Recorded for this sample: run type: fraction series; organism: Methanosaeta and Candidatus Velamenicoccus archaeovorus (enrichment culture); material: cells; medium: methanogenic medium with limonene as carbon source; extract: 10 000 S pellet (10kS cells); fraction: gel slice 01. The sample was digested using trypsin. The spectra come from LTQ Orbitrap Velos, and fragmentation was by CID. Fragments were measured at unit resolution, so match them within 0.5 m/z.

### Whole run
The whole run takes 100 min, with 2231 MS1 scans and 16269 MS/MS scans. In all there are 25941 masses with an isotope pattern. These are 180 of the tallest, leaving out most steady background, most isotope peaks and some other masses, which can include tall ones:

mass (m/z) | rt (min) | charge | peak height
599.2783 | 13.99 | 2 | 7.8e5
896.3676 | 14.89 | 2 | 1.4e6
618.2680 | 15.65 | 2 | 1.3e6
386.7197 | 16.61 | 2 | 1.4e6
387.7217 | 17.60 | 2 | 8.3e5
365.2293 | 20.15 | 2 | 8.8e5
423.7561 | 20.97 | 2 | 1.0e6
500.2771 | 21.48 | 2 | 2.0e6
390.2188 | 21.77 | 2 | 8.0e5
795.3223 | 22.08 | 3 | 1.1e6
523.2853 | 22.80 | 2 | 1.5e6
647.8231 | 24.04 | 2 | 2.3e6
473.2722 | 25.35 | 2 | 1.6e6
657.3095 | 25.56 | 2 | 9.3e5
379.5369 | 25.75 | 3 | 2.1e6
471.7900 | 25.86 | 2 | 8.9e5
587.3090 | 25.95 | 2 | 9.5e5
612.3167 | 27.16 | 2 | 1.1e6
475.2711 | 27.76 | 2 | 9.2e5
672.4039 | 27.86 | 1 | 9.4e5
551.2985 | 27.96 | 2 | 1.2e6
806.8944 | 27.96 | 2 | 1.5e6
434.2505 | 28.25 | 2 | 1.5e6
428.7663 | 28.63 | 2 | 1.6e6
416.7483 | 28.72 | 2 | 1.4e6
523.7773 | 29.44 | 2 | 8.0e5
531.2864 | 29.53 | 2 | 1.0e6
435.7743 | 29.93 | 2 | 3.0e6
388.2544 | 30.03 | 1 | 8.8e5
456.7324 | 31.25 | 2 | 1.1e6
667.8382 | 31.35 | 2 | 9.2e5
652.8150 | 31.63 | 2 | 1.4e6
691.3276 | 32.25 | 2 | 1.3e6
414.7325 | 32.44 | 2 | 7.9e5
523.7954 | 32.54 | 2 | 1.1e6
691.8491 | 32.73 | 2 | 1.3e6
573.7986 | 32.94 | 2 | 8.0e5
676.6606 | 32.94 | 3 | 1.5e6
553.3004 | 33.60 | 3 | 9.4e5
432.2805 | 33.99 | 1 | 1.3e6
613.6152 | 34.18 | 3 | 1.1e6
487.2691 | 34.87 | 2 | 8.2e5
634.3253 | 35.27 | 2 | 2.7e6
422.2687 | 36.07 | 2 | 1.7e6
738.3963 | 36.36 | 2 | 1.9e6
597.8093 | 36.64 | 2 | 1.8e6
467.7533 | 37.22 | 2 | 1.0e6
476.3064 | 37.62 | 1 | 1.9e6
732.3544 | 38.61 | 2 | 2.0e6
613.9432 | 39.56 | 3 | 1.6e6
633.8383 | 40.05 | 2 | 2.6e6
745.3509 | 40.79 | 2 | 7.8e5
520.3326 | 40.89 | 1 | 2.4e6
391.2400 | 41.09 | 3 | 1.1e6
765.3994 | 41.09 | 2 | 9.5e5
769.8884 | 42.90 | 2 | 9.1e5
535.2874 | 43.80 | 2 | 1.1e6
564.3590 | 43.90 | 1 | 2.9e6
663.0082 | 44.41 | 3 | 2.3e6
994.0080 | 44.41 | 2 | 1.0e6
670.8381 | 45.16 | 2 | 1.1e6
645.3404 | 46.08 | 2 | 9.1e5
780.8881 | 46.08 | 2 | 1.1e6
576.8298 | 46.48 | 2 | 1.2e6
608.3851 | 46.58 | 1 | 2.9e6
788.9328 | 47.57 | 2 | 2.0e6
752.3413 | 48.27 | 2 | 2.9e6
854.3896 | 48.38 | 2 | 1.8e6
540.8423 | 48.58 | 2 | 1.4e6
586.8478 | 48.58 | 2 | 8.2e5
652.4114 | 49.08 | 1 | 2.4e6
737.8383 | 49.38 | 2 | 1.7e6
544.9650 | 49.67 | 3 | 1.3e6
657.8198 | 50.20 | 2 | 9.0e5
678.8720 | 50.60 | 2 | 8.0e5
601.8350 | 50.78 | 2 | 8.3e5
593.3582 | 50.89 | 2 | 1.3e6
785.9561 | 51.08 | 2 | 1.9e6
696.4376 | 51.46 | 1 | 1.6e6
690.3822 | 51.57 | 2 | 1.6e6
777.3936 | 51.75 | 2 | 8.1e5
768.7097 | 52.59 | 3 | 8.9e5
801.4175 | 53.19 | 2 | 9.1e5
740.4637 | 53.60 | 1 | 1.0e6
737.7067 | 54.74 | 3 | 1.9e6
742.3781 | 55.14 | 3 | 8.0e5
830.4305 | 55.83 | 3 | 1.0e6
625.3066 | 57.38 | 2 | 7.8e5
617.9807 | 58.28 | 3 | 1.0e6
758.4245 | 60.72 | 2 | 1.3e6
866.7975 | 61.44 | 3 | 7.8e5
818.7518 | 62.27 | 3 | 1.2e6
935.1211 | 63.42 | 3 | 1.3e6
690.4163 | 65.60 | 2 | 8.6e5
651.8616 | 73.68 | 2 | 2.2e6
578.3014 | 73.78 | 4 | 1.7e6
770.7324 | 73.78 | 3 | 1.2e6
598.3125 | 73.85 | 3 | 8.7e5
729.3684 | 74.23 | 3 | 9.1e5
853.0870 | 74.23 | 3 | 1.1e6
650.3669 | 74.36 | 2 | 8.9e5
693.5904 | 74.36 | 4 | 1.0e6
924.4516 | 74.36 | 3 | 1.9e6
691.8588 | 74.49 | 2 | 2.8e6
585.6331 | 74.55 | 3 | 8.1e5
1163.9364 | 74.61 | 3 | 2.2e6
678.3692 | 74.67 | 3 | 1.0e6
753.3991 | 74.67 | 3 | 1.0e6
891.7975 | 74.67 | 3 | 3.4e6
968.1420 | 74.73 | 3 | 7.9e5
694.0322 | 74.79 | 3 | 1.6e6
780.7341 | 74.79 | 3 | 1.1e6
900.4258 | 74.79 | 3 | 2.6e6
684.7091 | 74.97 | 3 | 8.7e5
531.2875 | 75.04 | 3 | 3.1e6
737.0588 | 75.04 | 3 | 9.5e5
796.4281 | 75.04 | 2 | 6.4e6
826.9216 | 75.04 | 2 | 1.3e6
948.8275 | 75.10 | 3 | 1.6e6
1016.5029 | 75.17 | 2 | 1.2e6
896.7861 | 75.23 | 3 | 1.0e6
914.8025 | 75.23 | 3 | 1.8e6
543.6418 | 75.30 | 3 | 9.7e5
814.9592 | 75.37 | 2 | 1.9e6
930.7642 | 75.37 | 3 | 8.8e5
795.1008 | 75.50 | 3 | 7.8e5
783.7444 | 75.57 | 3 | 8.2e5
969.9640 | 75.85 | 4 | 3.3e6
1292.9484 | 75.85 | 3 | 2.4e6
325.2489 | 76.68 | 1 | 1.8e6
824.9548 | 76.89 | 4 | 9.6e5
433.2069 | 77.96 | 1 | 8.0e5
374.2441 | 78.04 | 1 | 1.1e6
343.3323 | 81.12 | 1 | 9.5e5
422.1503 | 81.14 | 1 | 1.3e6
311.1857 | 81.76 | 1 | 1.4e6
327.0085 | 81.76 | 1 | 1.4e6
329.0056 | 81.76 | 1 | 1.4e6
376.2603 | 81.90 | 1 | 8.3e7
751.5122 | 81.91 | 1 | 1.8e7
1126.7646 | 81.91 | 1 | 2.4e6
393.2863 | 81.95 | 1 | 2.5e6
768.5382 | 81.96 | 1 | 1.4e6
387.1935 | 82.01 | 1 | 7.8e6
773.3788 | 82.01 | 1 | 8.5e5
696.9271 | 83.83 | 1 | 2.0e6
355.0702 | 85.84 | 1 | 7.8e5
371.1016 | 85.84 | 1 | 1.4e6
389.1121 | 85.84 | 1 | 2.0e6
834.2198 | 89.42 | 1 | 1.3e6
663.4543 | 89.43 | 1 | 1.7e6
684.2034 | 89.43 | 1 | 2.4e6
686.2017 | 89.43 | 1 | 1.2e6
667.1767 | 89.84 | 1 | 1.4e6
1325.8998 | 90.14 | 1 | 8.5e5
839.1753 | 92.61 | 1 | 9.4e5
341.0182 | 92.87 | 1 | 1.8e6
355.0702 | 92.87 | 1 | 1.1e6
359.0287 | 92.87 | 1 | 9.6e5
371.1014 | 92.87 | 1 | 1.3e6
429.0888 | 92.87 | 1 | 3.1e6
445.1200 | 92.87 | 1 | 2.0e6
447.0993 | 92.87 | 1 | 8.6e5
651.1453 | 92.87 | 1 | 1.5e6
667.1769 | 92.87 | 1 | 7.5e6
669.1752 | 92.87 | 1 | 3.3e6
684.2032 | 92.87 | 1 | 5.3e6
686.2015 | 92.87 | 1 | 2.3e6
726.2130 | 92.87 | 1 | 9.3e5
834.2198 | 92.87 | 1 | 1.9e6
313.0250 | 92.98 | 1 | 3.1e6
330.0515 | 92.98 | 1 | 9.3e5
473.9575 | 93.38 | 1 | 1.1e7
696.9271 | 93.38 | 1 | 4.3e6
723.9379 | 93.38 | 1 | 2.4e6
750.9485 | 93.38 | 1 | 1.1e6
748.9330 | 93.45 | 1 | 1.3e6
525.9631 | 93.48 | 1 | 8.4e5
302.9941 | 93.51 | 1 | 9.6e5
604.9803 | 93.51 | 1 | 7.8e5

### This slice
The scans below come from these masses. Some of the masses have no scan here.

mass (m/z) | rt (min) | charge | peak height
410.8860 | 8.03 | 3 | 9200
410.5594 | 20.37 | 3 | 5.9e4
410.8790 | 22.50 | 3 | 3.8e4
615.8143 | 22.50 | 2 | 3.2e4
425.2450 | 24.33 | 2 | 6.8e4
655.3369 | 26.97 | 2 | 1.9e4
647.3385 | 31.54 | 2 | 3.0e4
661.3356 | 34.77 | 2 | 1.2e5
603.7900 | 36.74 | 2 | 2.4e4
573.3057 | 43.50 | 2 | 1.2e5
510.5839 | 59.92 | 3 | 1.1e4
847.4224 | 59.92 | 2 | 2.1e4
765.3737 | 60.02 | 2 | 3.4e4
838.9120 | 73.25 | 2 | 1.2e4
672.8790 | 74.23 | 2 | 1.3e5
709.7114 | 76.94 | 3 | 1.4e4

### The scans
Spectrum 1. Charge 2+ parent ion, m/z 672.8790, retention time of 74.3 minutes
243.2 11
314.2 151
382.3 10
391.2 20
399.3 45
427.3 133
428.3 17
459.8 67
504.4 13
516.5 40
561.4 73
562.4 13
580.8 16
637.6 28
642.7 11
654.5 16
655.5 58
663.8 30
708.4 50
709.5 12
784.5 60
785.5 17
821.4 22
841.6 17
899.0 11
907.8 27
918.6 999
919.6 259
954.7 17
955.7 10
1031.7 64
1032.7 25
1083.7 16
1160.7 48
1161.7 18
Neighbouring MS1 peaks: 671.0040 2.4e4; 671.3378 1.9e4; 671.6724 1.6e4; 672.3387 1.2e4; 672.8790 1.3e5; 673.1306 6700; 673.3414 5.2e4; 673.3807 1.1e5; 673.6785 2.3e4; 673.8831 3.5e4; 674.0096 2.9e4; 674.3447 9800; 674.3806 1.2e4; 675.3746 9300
Explained peaks:
391.2: y3 +ESR
561.4: y5 +GL
708.4: y6 +F
918.6: y8 +PL
459.8: y8 2+
1031.7: y9 +I
516.5: y9 2+
1160.7: y10 +E
314.2: b3 +ALE
427.3: b4 +I
784.5: b7 +PLF
954.7: b9 +GL
1083.7: b10 +E
399.3: a4
428.3: b4 iso1
562.4: y5 iso1
709.5: y6 iso1
785.5: b7 iso1
919.6: y8 iso1
955.7: b9 iso1
1032.7: y9 iso1
1161.7: y10 iso1
Match: ALEIPLFGLESR - secure, 99%

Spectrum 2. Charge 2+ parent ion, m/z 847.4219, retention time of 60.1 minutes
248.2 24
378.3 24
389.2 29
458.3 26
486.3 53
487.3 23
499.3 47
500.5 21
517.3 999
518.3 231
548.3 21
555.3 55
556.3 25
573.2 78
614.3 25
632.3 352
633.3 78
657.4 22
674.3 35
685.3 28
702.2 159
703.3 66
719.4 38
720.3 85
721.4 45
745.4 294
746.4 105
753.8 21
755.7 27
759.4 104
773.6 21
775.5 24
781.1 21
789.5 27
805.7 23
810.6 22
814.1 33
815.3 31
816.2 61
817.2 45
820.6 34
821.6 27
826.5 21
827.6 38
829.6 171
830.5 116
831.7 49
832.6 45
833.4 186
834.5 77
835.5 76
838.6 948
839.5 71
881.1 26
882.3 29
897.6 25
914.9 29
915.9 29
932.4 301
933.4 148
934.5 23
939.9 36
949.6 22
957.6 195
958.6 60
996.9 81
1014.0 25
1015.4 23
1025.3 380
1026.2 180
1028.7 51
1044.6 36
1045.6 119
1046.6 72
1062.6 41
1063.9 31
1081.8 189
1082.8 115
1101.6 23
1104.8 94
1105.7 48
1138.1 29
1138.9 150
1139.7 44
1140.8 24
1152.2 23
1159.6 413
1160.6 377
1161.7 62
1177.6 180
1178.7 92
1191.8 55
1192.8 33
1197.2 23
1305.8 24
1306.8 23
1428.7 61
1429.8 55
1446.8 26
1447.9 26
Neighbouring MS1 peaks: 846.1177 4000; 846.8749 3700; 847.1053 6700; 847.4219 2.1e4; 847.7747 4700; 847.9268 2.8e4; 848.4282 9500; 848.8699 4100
Explained peaks:
248.2: y2 +TK
517.3: y5 +PGD
632.3: y6 +D
745.4: y7 +L
957.6: y9 +LV
1104.8: y10 +F
1191.8: y11 +S
389.2: b3 +QPY
949.6: b8
1062.6: b9 +L
1177.6: b10 +D
1446.8: b13 +PGD
499.3: y5-H2O
614.3: y6-H2O
826.5: y8-H2O
486.3: b4-NH3
573.2: b5-NH3
719.4: b6-H2O
720.3: b6-NH3
833.4: b7-NH3
932.4: b8-NH3
1044.6: b9-H2O
1045.6: b9-NH3
1159.6: b10-H2O
1428.7: b13-H2O
838.6: prec-H2O 2+
487.3: b4-NH3 iso1
500.5: y5-H2O iso1
518.3: y5 iso1
633.3: y6 iso1
721.4: b6-NH3 iso1
746.4: y7 iso1
834.5: b7-NH3 iso1
933.4: b8-NH3 iso1
958.6: y9 iso1
1046.6: b9-NH3 iso1
1105.7: y10 iso1
1160.6: b10-H2O iso1
1178.7: b10 iso1
1192.8: y11 iso1
1447.9: b13 iso1
Match: QPYNSFLVLDPGDTK - secure, 99%

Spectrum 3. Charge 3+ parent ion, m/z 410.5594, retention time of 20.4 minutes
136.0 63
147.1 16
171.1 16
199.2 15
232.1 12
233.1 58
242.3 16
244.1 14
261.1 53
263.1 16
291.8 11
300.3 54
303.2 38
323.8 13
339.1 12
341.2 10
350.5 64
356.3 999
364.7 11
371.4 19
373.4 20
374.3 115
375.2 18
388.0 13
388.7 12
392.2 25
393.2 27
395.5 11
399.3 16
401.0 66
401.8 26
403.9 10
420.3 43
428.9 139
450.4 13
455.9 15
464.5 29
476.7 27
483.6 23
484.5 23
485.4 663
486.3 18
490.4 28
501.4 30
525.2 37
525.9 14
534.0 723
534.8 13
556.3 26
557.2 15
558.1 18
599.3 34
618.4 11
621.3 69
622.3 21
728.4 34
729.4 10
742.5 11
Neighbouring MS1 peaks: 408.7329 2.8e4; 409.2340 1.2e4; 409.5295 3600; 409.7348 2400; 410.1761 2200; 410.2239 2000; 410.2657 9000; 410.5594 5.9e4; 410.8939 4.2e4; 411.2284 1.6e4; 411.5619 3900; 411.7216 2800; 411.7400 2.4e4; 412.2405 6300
Explained peaks:
303.2: y3 +AGR
599.3: y6 +PQA
300.3: y6 2+
485.4: y9 2+ +LKE
534.0: y10 2+ +P
261.1: b2 +YP
464.5: b8 2+
233.1: a2
374.3: y4 or b3
428.9: y8 2+ or b7 2+
Match: YPLKEPQAAGR - secure, 99%

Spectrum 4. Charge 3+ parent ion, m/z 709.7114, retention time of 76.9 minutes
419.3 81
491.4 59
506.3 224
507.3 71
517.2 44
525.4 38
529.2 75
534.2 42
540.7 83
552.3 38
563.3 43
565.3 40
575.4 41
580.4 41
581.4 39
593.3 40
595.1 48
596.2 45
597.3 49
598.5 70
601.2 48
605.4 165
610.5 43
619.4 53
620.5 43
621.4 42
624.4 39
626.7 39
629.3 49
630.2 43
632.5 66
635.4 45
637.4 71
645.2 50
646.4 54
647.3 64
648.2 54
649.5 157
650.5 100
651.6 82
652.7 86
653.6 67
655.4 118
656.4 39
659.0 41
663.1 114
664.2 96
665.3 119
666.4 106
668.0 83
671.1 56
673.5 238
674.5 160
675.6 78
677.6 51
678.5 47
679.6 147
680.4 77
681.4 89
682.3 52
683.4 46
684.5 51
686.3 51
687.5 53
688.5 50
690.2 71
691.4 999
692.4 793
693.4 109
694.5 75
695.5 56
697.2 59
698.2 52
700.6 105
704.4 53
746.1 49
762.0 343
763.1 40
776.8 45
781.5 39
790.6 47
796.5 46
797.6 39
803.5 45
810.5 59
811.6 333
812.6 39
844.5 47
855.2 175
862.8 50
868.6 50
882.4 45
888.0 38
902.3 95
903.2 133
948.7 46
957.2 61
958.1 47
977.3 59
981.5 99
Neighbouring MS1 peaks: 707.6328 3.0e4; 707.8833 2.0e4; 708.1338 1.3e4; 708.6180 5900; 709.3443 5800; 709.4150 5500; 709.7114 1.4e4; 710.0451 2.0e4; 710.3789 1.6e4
Explained peaks:
419.3: y3 +LMR
506.3: y4 +S
605.4: y5 +V
704.4: y6 +V
803.5: y7 +V
529.2: b5
981.5: b9
540.7: b10 2+ +V
663.1: b12 2+ +DE
762.0: b14 2+ +VV
811.6: b15 2+ +V
855.2: b16 2+ +S
507.3: y4 iso1
Match: TPQAMPELIVDEVVVSLMR - probable, 90%

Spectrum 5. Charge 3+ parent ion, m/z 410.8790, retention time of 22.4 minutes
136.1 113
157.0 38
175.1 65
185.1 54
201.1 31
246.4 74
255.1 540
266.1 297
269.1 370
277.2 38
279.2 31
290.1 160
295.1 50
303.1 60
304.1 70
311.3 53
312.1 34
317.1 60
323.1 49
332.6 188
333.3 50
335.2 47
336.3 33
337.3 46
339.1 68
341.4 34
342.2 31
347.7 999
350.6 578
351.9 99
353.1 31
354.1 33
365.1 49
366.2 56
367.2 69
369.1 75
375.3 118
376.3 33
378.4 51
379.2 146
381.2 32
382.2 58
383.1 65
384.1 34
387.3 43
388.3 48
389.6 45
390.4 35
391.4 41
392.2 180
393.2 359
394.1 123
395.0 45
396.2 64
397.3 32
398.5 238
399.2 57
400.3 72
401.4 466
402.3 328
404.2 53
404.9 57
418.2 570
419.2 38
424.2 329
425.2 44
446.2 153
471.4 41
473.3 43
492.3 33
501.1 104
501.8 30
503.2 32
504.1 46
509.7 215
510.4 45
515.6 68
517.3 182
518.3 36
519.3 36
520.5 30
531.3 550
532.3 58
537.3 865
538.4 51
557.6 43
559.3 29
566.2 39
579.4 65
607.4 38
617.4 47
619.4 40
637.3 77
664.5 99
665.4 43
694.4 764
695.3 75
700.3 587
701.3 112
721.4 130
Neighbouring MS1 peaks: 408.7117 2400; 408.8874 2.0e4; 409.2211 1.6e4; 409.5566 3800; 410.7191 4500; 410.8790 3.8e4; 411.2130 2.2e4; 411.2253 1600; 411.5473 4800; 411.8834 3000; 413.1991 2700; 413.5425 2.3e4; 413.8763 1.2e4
Explained peaks:
175.1: y1 +R
290.1: y2 +D
418.2: y3 +Q
531.3: y4 +L
266.1: y4 2+
694.4: y5 +Y
347.7: y5 2+
367.2: b3 +HTQ
424.2: b4 +G
537.3: b5 +I
269.1: b5 2+
700.3: b6 +Y
350.6: b6 2+
136.1: Imm-Y
419.2: y3 iso1
425.2: b4 iso1
532.3: y4 iso1
538.4: b5 iso1
695.3: y5 iso1
701.3: b6 iso1
Match: HTQGIYLQDR - secure, 99%

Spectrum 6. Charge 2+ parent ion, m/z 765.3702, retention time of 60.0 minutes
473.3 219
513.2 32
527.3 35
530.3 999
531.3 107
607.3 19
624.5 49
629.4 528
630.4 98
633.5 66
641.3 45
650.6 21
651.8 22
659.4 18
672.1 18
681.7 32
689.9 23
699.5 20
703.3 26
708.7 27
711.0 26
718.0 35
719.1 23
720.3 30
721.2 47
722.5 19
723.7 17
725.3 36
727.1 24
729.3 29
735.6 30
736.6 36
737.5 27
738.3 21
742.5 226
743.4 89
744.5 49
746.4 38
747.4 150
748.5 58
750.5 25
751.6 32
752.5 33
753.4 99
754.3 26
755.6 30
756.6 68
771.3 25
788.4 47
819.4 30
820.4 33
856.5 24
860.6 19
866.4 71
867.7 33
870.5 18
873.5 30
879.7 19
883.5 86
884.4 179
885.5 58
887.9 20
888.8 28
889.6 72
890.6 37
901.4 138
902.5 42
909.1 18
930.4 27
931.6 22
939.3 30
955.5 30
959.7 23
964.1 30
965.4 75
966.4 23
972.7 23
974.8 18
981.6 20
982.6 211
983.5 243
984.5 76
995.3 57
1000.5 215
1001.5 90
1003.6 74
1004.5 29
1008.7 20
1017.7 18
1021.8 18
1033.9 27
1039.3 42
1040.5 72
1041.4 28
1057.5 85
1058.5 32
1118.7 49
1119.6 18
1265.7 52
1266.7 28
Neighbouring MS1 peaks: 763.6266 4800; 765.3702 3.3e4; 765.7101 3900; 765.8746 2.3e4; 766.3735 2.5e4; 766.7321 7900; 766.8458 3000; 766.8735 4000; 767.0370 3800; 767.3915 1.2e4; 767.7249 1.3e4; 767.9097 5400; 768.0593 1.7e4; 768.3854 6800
Explained peaks:
473.3: y4
530.3: y5 +G
629.4: y6 +V
742.5: y7 +I
889.6: y8 +F
1003.6: y9 +N
1118.7: y10 +D
1265.7: y11 +F
527.3: b4
641.3: b5 +N
788.4: b6 +F
901.4: b7 +I
1000.5: b8 +V
1057.5: b9 +G
513.2: y5-NH3
771.3: b6-NH3
883.5: b7-H2O
884.4: b7-NH3
982.6: b8-H2O
983.5: b8-NH3
1040.5: b9-NH3
531.3: y5 iso1
630.4: y6 iso1
743.4: y7 iso1
885.5: b7-NH3 iso1
890.6: y8 iso1
902.5: b7 iso1
984.5: b8-NH3 iso1
1001.5: b8 iso1
1004.5: y9 iso1
1041.4: b9-NH3 iso1
1058.5: b9 iso1
1119.6: y10 iso1
1266.7: y11 iso1
Match: YTFDNFIVGPSNR - secure, 99%

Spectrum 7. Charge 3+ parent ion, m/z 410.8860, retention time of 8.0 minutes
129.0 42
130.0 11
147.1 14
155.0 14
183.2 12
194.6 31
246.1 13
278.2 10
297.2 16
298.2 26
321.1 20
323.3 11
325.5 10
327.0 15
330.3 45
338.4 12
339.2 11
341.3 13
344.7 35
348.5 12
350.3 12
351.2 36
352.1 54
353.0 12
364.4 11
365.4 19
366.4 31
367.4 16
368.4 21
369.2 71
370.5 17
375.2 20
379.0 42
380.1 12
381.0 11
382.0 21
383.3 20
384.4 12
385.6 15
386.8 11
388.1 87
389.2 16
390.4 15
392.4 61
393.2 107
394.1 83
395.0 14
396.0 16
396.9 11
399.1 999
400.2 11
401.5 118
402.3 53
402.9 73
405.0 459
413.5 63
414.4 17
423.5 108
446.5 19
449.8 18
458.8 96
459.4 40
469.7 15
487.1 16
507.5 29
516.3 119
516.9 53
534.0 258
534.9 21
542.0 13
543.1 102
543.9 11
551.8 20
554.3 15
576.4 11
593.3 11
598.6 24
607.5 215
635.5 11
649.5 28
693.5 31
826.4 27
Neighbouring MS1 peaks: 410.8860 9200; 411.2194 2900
Explained peaks:
330.3: y5 2+
423.5: y7 2+ +AD
458.8: y8 2+ +A
516.3: y9 2+ +D
534.0: b10-H2O 2+
388.1: y6 2+ or y3
543.1: b10 2+ or y10-H2O 2+
405.0: prec-H2O 3+
Match: QADAADRDLKK - secure, 99%

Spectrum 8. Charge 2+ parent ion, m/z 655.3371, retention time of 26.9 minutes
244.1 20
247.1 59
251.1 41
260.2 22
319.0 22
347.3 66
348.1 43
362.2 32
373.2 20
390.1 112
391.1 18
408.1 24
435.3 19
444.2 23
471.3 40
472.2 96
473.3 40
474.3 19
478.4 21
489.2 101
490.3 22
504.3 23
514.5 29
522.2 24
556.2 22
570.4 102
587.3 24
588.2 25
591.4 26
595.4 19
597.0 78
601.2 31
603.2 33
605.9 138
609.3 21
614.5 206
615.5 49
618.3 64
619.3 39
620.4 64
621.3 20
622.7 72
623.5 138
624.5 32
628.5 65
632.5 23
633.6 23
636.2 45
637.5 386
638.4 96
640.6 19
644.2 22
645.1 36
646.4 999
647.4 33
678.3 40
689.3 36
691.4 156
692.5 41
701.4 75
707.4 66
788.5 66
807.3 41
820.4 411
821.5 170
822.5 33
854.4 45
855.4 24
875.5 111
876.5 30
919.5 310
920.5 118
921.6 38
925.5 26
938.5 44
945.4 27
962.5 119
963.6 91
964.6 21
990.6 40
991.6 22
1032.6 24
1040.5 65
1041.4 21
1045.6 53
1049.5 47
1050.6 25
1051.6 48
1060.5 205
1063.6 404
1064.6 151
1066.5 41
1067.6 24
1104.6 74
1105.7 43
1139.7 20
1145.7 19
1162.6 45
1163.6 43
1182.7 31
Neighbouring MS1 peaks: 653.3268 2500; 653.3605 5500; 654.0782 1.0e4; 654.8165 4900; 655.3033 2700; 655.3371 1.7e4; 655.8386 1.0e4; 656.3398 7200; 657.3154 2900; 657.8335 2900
Explained peaks:
260.2: y2 +LK
347.3: y3 +S
614.5: y6 +PGI
701.4: y7 +S
788.5: y8 +S
875.5: y9 +S
962.5: y10 +S
1063.6: y11 +T
605.9: y12 2+ +M[+15.9949]
247.1: b2 +VM[+15.9949]
435.3: b4 +TS
522.2: b5 +S
609.3: b6 +S
1163.6: b12
1045.6: y11-H2O
504.3: b5-H2O
678.3: b7-H2O
1032.6: b11-H2O
1145.7: b12-H2O
646.4: prec-H2O 2+
615.5: y6 iso1
876.5: y9 iso1
963.6: y10 iso1
1064.6: y11 iso1
Match: VM[+15.9949]TSSSSPGISLK - secure, 99%

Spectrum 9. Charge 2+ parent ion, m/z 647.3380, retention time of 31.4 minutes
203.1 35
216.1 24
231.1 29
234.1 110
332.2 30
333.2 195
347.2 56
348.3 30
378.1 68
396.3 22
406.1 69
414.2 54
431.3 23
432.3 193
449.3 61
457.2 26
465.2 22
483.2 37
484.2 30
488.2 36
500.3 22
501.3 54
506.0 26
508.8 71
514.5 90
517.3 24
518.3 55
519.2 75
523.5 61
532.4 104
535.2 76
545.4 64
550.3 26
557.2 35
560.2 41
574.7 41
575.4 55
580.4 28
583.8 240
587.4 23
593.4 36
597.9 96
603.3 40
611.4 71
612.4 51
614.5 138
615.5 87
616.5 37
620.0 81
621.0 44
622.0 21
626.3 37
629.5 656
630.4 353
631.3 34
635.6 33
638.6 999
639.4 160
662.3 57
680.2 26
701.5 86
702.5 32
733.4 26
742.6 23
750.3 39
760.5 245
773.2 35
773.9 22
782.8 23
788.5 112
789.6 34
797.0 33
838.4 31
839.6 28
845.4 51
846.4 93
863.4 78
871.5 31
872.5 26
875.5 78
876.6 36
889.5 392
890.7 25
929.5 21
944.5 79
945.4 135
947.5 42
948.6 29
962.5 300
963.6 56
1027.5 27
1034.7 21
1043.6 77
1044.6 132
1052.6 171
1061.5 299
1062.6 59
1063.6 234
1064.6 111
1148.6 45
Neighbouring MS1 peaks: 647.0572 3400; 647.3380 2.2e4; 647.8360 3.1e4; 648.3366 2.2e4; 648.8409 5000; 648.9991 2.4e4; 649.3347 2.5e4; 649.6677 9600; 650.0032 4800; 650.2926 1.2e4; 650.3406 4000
Compared with scan 8, this peptide measures about 16.00 Da lighter. The peaks in common include scan 8's y3, y6, y7, y8, y9, y10 and y11. Shifted by that mass, divided by the ion's charge: scan 8's b2 to 231.1, b6 to 593.4, y12 2+ to 597.9.
Explained peaks:
347.2: y3 +SLK
517.3: y5 +GI
614.5: y6 +P
701.5: y7 +S
788.5: y8 +S
875.5: y9 +S
962.5: y10 +S
1063.6: y11 +T
532.4: y11 2+
597.9: y12 2+ +M
231.1: b2 +VM
332.2: b3 +T
593.4: b6 +SSS
680.2: b7 +S
947.5: b10 +PGI
945.4: y10-NH3
488.2: b5-H2O
575.4: b6-H2O
662.3: b7-H2O
929.5: b10-H2O
638.6: prec-H2O 2+
702.5: y7 iso1
789.6: y8 iso1
876.6: y9 iso1
948.6: b10 iso1
963.6: y10 iso1
1064.6: y11 iso1
Match: VMTSSSSPGISLK - secure, 99%

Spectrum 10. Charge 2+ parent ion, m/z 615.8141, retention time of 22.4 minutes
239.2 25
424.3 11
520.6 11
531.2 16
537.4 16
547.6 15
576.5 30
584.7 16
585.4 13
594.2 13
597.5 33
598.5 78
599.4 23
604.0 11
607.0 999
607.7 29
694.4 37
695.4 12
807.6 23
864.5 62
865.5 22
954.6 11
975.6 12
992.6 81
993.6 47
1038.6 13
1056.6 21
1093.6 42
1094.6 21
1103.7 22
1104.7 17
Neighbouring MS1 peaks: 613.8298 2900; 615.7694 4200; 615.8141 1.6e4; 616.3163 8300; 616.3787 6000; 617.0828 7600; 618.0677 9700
Explained peaks:
694.4: y5
807.6: y6 +I
864.5: y7 +G
992.6: y8 +Q
1093.6: y9 +T
239.2: b2 +HT
1056.6: b9
1038.6: b9-H2O
607.0: prec-H2O 2+
695.4: y5 iso1
865.5: y7 iso1
993.6: y8 iso1
1094.6: y9 iso1
Match: HTQGIYLQDR - secure, 99%

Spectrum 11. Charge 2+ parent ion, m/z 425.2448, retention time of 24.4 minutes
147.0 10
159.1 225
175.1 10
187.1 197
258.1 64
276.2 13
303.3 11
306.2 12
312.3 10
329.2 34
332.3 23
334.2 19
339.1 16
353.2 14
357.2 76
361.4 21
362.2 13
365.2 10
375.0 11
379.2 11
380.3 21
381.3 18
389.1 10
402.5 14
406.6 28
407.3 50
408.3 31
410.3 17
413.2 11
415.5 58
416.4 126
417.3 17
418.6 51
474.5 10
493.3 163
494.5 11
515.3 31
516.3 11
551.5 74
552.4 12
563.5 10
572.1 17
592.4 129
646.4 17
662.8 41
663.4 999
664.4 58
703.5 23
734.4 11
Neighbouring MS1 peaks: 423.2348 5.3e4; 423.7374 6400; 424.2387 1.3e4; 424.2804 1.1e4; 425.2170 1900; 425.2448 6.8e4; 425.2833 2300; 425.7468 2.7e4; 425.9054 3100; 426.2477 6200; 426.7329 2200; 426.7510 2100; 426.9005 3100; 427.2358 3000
Explained peaks:
493.3: y4
592.4: y5 +V
663.4: y6 +A
332.3: y6 2+
187.1: b2 +SV
357.2: b4 +AV
703.5: b7 +AFQ
159.1: a2
329.2: a4
416.4: prec-H2O 2+
494.5: y4 iso1
664.4: y6 iso1
Match: SVAVAFQK - secure, 98%

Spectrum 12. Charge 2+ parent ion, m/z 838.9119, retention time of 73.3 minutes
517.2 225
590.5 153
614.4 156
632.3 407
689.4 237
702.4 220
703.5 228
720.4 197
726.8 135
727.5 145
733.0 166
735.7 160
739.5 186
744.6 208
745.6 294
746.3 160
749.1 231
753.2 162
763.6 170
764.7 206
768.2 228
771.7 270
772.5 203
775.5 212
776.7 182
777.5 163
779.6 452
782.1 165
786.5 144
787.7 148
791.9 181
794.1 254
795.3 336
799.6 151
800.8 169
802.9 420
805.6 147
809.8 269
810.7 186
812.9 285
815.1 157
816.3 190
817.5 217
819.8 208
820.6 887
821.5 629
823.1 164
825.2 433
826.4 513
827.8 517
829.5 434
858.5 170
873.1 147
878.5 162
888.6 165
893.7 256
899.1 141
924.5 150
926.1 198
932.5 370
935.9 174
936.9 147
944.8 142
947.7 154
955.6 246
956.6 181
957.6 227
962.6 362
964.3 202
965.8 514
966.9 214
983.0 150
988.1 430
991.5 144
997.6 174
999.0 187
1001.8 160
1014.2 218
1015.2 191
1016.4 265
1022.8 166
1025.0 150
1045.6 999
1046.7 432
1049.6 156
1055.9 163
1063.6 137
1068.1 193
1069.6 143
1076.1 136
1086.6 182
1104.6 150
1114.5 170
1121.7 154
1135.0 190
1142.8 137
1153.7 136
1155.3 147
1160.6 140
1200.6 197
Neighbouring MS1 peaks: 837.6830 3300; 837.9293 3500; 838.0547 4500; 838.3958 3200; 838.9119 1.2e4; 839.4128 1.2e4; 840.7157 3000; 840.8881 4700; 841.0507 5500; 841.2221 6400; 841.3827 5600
Compared with scan 2, the neutral mass is about 17.02 Da lighter. The peaks in common include scan 2's y5, y6, y9 and y10. Shifted by that mass: scan 2's b8 to 932.5, b9 to 1045.6, b10 to 1160.6.
Explained peaks:
517.2: y5
632.3: y6 +D
957.6: y9 +LVL
1104.6: y10 +F
720.4: b6
932.5: b8 +LV
1045.6: b9 +L
1160.6: b10 +D
1046.7: b9 iso1
Match: [-17.0265]-QPYNSFLVLDPGDTK - probable, 90%

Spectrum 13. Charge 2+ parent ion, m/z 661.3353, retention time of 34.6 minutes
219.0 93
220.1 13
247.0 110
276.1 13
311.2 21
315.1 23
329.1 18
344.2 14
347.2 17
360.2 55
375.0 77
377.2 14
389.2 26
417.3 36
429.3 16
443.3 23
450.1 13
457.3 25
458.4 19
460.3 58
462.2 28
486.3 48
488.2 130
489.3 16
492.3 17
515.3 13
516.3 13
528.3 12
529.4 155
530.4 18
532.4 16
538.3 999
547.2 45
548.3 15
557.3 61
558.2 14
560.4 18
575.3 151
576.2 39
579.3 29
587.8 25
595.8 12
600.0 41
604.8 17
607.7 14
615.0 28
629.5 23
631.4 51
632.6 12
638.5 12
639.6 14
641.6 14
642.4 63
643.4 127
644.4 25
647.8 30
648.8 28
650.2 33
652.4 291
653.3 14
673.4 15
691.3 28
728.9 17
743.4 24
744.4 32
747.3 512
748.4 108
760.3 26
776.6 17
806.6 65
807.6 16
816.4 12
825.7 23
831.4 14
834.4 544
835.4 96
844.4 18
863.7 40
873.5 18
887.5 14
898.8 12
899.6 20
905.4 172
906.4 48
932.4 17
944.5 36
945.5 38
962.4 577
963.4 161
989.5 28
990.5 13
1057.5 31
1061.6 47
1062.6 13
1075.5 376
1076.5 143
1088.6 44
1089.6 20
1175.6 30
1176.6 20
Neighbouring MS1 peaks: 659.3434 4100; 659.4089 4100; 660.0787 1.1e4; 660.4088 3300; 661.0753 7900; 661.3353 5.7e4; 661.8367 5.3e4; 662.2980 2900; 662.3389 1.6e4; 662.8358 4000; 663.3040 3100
Explained peaks:
579.3: y5
747.3: y7 +PA
834.4: y8 +S
905.4: y9 +A
962.4: y10 +G
1075.5: y11 +I
538.3: y11 2+
587.8: y12 2+ +V
247.0: b2 +FV
360.2: b3 +I
417.3: b4 +G
488.2: b5 +A
575.3: b6 +S
743.4: b8 +PA
945.5: b10 +SD
1175.6: b12 +TE
944.5: y10-H2O
1057.5: y11-H2O
529.4: y11-H2O 2+
557.3: b6-H2O
219.0: a2
389.2: a4
460.3: a5
652.4: prec-H2O 2+
489.3: b5 iso1
558.2: b6-H2O iso1
576.2: b6 iso1
748.4: y7 iso1
835.4: y8 iso1
906.4: y9 iso1
963.4: y10 iso1
1076.5: y11 iso1
1176.6: b12 iso1
Match: FVIGASPASDTEK - secure, 99%

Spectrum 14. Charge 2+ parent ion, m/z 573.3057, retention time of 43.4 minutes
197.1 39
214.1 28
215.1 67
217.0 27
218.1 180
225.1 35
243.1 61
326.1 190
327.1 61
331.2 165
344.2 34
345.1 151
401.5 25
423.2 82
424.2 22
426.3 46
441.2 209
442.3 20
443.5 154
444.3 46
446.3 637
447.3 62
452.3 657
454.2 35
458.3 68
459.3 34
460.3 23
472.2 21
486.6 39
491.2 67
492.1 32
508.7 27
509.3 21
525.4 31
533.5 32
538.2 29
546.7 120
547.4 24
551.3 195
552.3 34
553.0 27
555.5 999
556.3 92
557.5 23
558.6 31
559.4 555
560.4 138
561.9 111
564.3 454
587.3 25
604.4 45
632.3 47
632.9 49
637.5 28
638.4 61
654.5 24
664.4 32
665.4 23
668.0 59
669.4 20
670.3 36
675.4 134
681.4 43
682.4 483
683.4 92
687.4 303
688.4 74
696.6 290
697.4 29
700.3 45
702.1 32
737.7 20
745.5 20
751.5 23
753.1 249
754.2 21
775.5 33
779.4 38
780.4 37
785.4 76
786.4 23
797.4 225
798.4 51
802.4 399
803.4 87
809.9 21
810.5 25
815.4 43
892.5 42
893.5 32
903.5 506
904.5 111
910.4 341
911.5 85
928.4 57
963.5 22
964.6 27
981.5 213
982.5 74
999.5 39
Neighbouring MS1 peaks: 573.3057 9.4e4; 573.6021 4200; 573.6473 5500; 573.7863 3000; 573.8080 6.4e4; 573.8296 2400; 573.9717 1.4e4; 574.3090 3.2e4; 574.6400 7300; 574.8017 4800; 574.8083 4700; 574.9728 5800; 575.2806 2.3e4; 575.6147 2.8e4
Explained peaks:
218.1: y2 +AK
331.2: y3 +I
446.3: y4 +D
559.4: y5 +L
687.4: y6 +Q
802.4: y7 +D
903.5: y8 +T
452.3: y8 2+
243.1: b2 +EL
344.2: b3 +T
587.3: b5 +DQ
700.3: b6 +L
815.4: b7 +D
928.4: b8 +I
669.4: y6-H2O
670.3: y6-NH3
785.4: y7-NH3
443.5: y8-H2O 2+
225.1: b2-H2O
326.1: b3-H2O
441.2: b4-H2O
682.4: b6-H2O
797.4: b7-H2O
910.4: b8-H2O
981.5: b9-H2O
215.1: a2
564.3: prec-H2O 2+
442.3: b4-H2O iso1
447.3: y4 iso1
560.4: y5 iso1
683.4: b6-H2O iso1
688.4: y6 iso1
786.4: y7-NH3 iso1
803.4: y7 iso1
904.5: y8 iso1
Match: ELTDQLDIAK - secure, 99%

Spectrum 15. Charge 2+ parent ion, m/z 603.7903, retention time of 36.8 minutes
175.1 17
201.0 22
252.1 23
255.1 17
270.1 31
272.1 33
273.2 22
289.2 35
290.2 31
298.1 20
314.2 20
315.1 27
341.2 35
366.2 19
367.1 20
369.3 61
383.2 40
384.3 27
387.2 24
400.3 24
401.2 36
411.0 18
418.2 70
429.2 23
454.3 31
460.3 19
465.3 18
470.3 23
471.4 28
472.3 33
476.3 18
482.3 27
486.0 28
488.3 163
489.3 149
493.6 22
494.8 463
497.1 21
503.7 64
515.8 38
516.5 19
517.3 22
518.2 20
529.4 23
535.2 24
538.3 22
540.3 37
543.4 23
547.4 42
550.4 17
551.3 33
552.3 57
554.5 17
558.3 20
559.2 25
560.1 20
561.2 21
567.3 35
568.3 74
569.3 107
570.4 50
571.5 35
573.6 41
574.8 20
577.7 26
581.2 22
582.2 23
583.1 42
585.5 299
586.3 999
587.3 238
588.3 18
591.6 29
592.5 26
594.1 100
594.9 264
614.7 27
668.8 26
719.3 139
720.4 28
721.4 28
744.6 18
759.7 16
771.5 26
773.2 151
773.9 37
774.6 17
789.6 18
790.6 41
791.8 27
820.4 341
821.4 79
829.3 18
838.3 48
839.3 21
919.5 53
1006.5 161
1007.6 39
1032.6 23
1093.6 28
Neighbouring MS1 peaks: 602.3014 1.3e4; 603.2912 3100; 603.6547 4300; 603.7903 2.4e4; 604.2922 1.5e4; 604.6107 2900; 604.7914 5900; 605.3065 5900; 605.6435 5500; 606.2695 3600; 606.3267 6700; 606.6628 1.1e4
Explained peaks:
175.1: y1 +R
290.2: y2 +D
418.2: y3 +Q
719.3: y5 +DW
820.4: y6 +T
919.5: y7 +V
1006.5: y8 +S
1093.6: y9 +S
387.2: b4
488.3: b5 +T
1032.6: b9
272.1: y2-H2O
400.3: y3-H2O
401.2: y3-NH3
586.3: y4-H2O
494.8: y8-H2O 2+
270.1: b3-H2O
369.3: b4-H2O
470.3: b5-H2O
594.9: prec-H2O 2+
720.4: y5 iso1
821.4: y6 iso1
1007.6: y8 iso1
Match: LSSVTDWQDR - secure, 99%

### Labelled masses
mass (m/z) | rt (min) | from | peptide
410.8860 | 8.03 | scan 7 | QADAADRDLKK
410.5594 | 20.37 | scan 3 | YPLKEPQAAGR
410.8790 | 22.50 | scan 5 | HTQGIYLQDR
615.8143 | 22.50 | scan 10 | HTQGIYLQDR
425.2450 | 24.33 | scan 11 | SVAVAFQK
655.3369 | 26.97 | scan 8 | VM[+15.9949]TSSSSPGISLK
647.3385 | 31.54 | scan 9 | VMTSSSSPGISLK
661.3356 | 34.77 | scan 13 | FVIGASPASDTEK
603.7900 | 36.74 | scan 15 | LSSVTDWQDR
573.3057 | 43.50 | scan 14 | ELTDQLDIAK
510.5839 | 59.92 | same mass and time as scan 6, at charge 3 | YTFDNFIVGPSNR
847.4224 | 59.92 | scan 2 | QPYNSFLVLDPGDTK
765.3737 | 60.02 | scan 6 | YTFDNFIVGPSNR
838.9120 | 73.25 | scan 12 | [-17.0265]-QPYNSFLVLDPGDTK
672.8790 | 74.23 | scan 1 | ALEIPLFGLESR
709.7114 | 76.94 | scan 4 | TPQAMPELIVDEVVVSLMR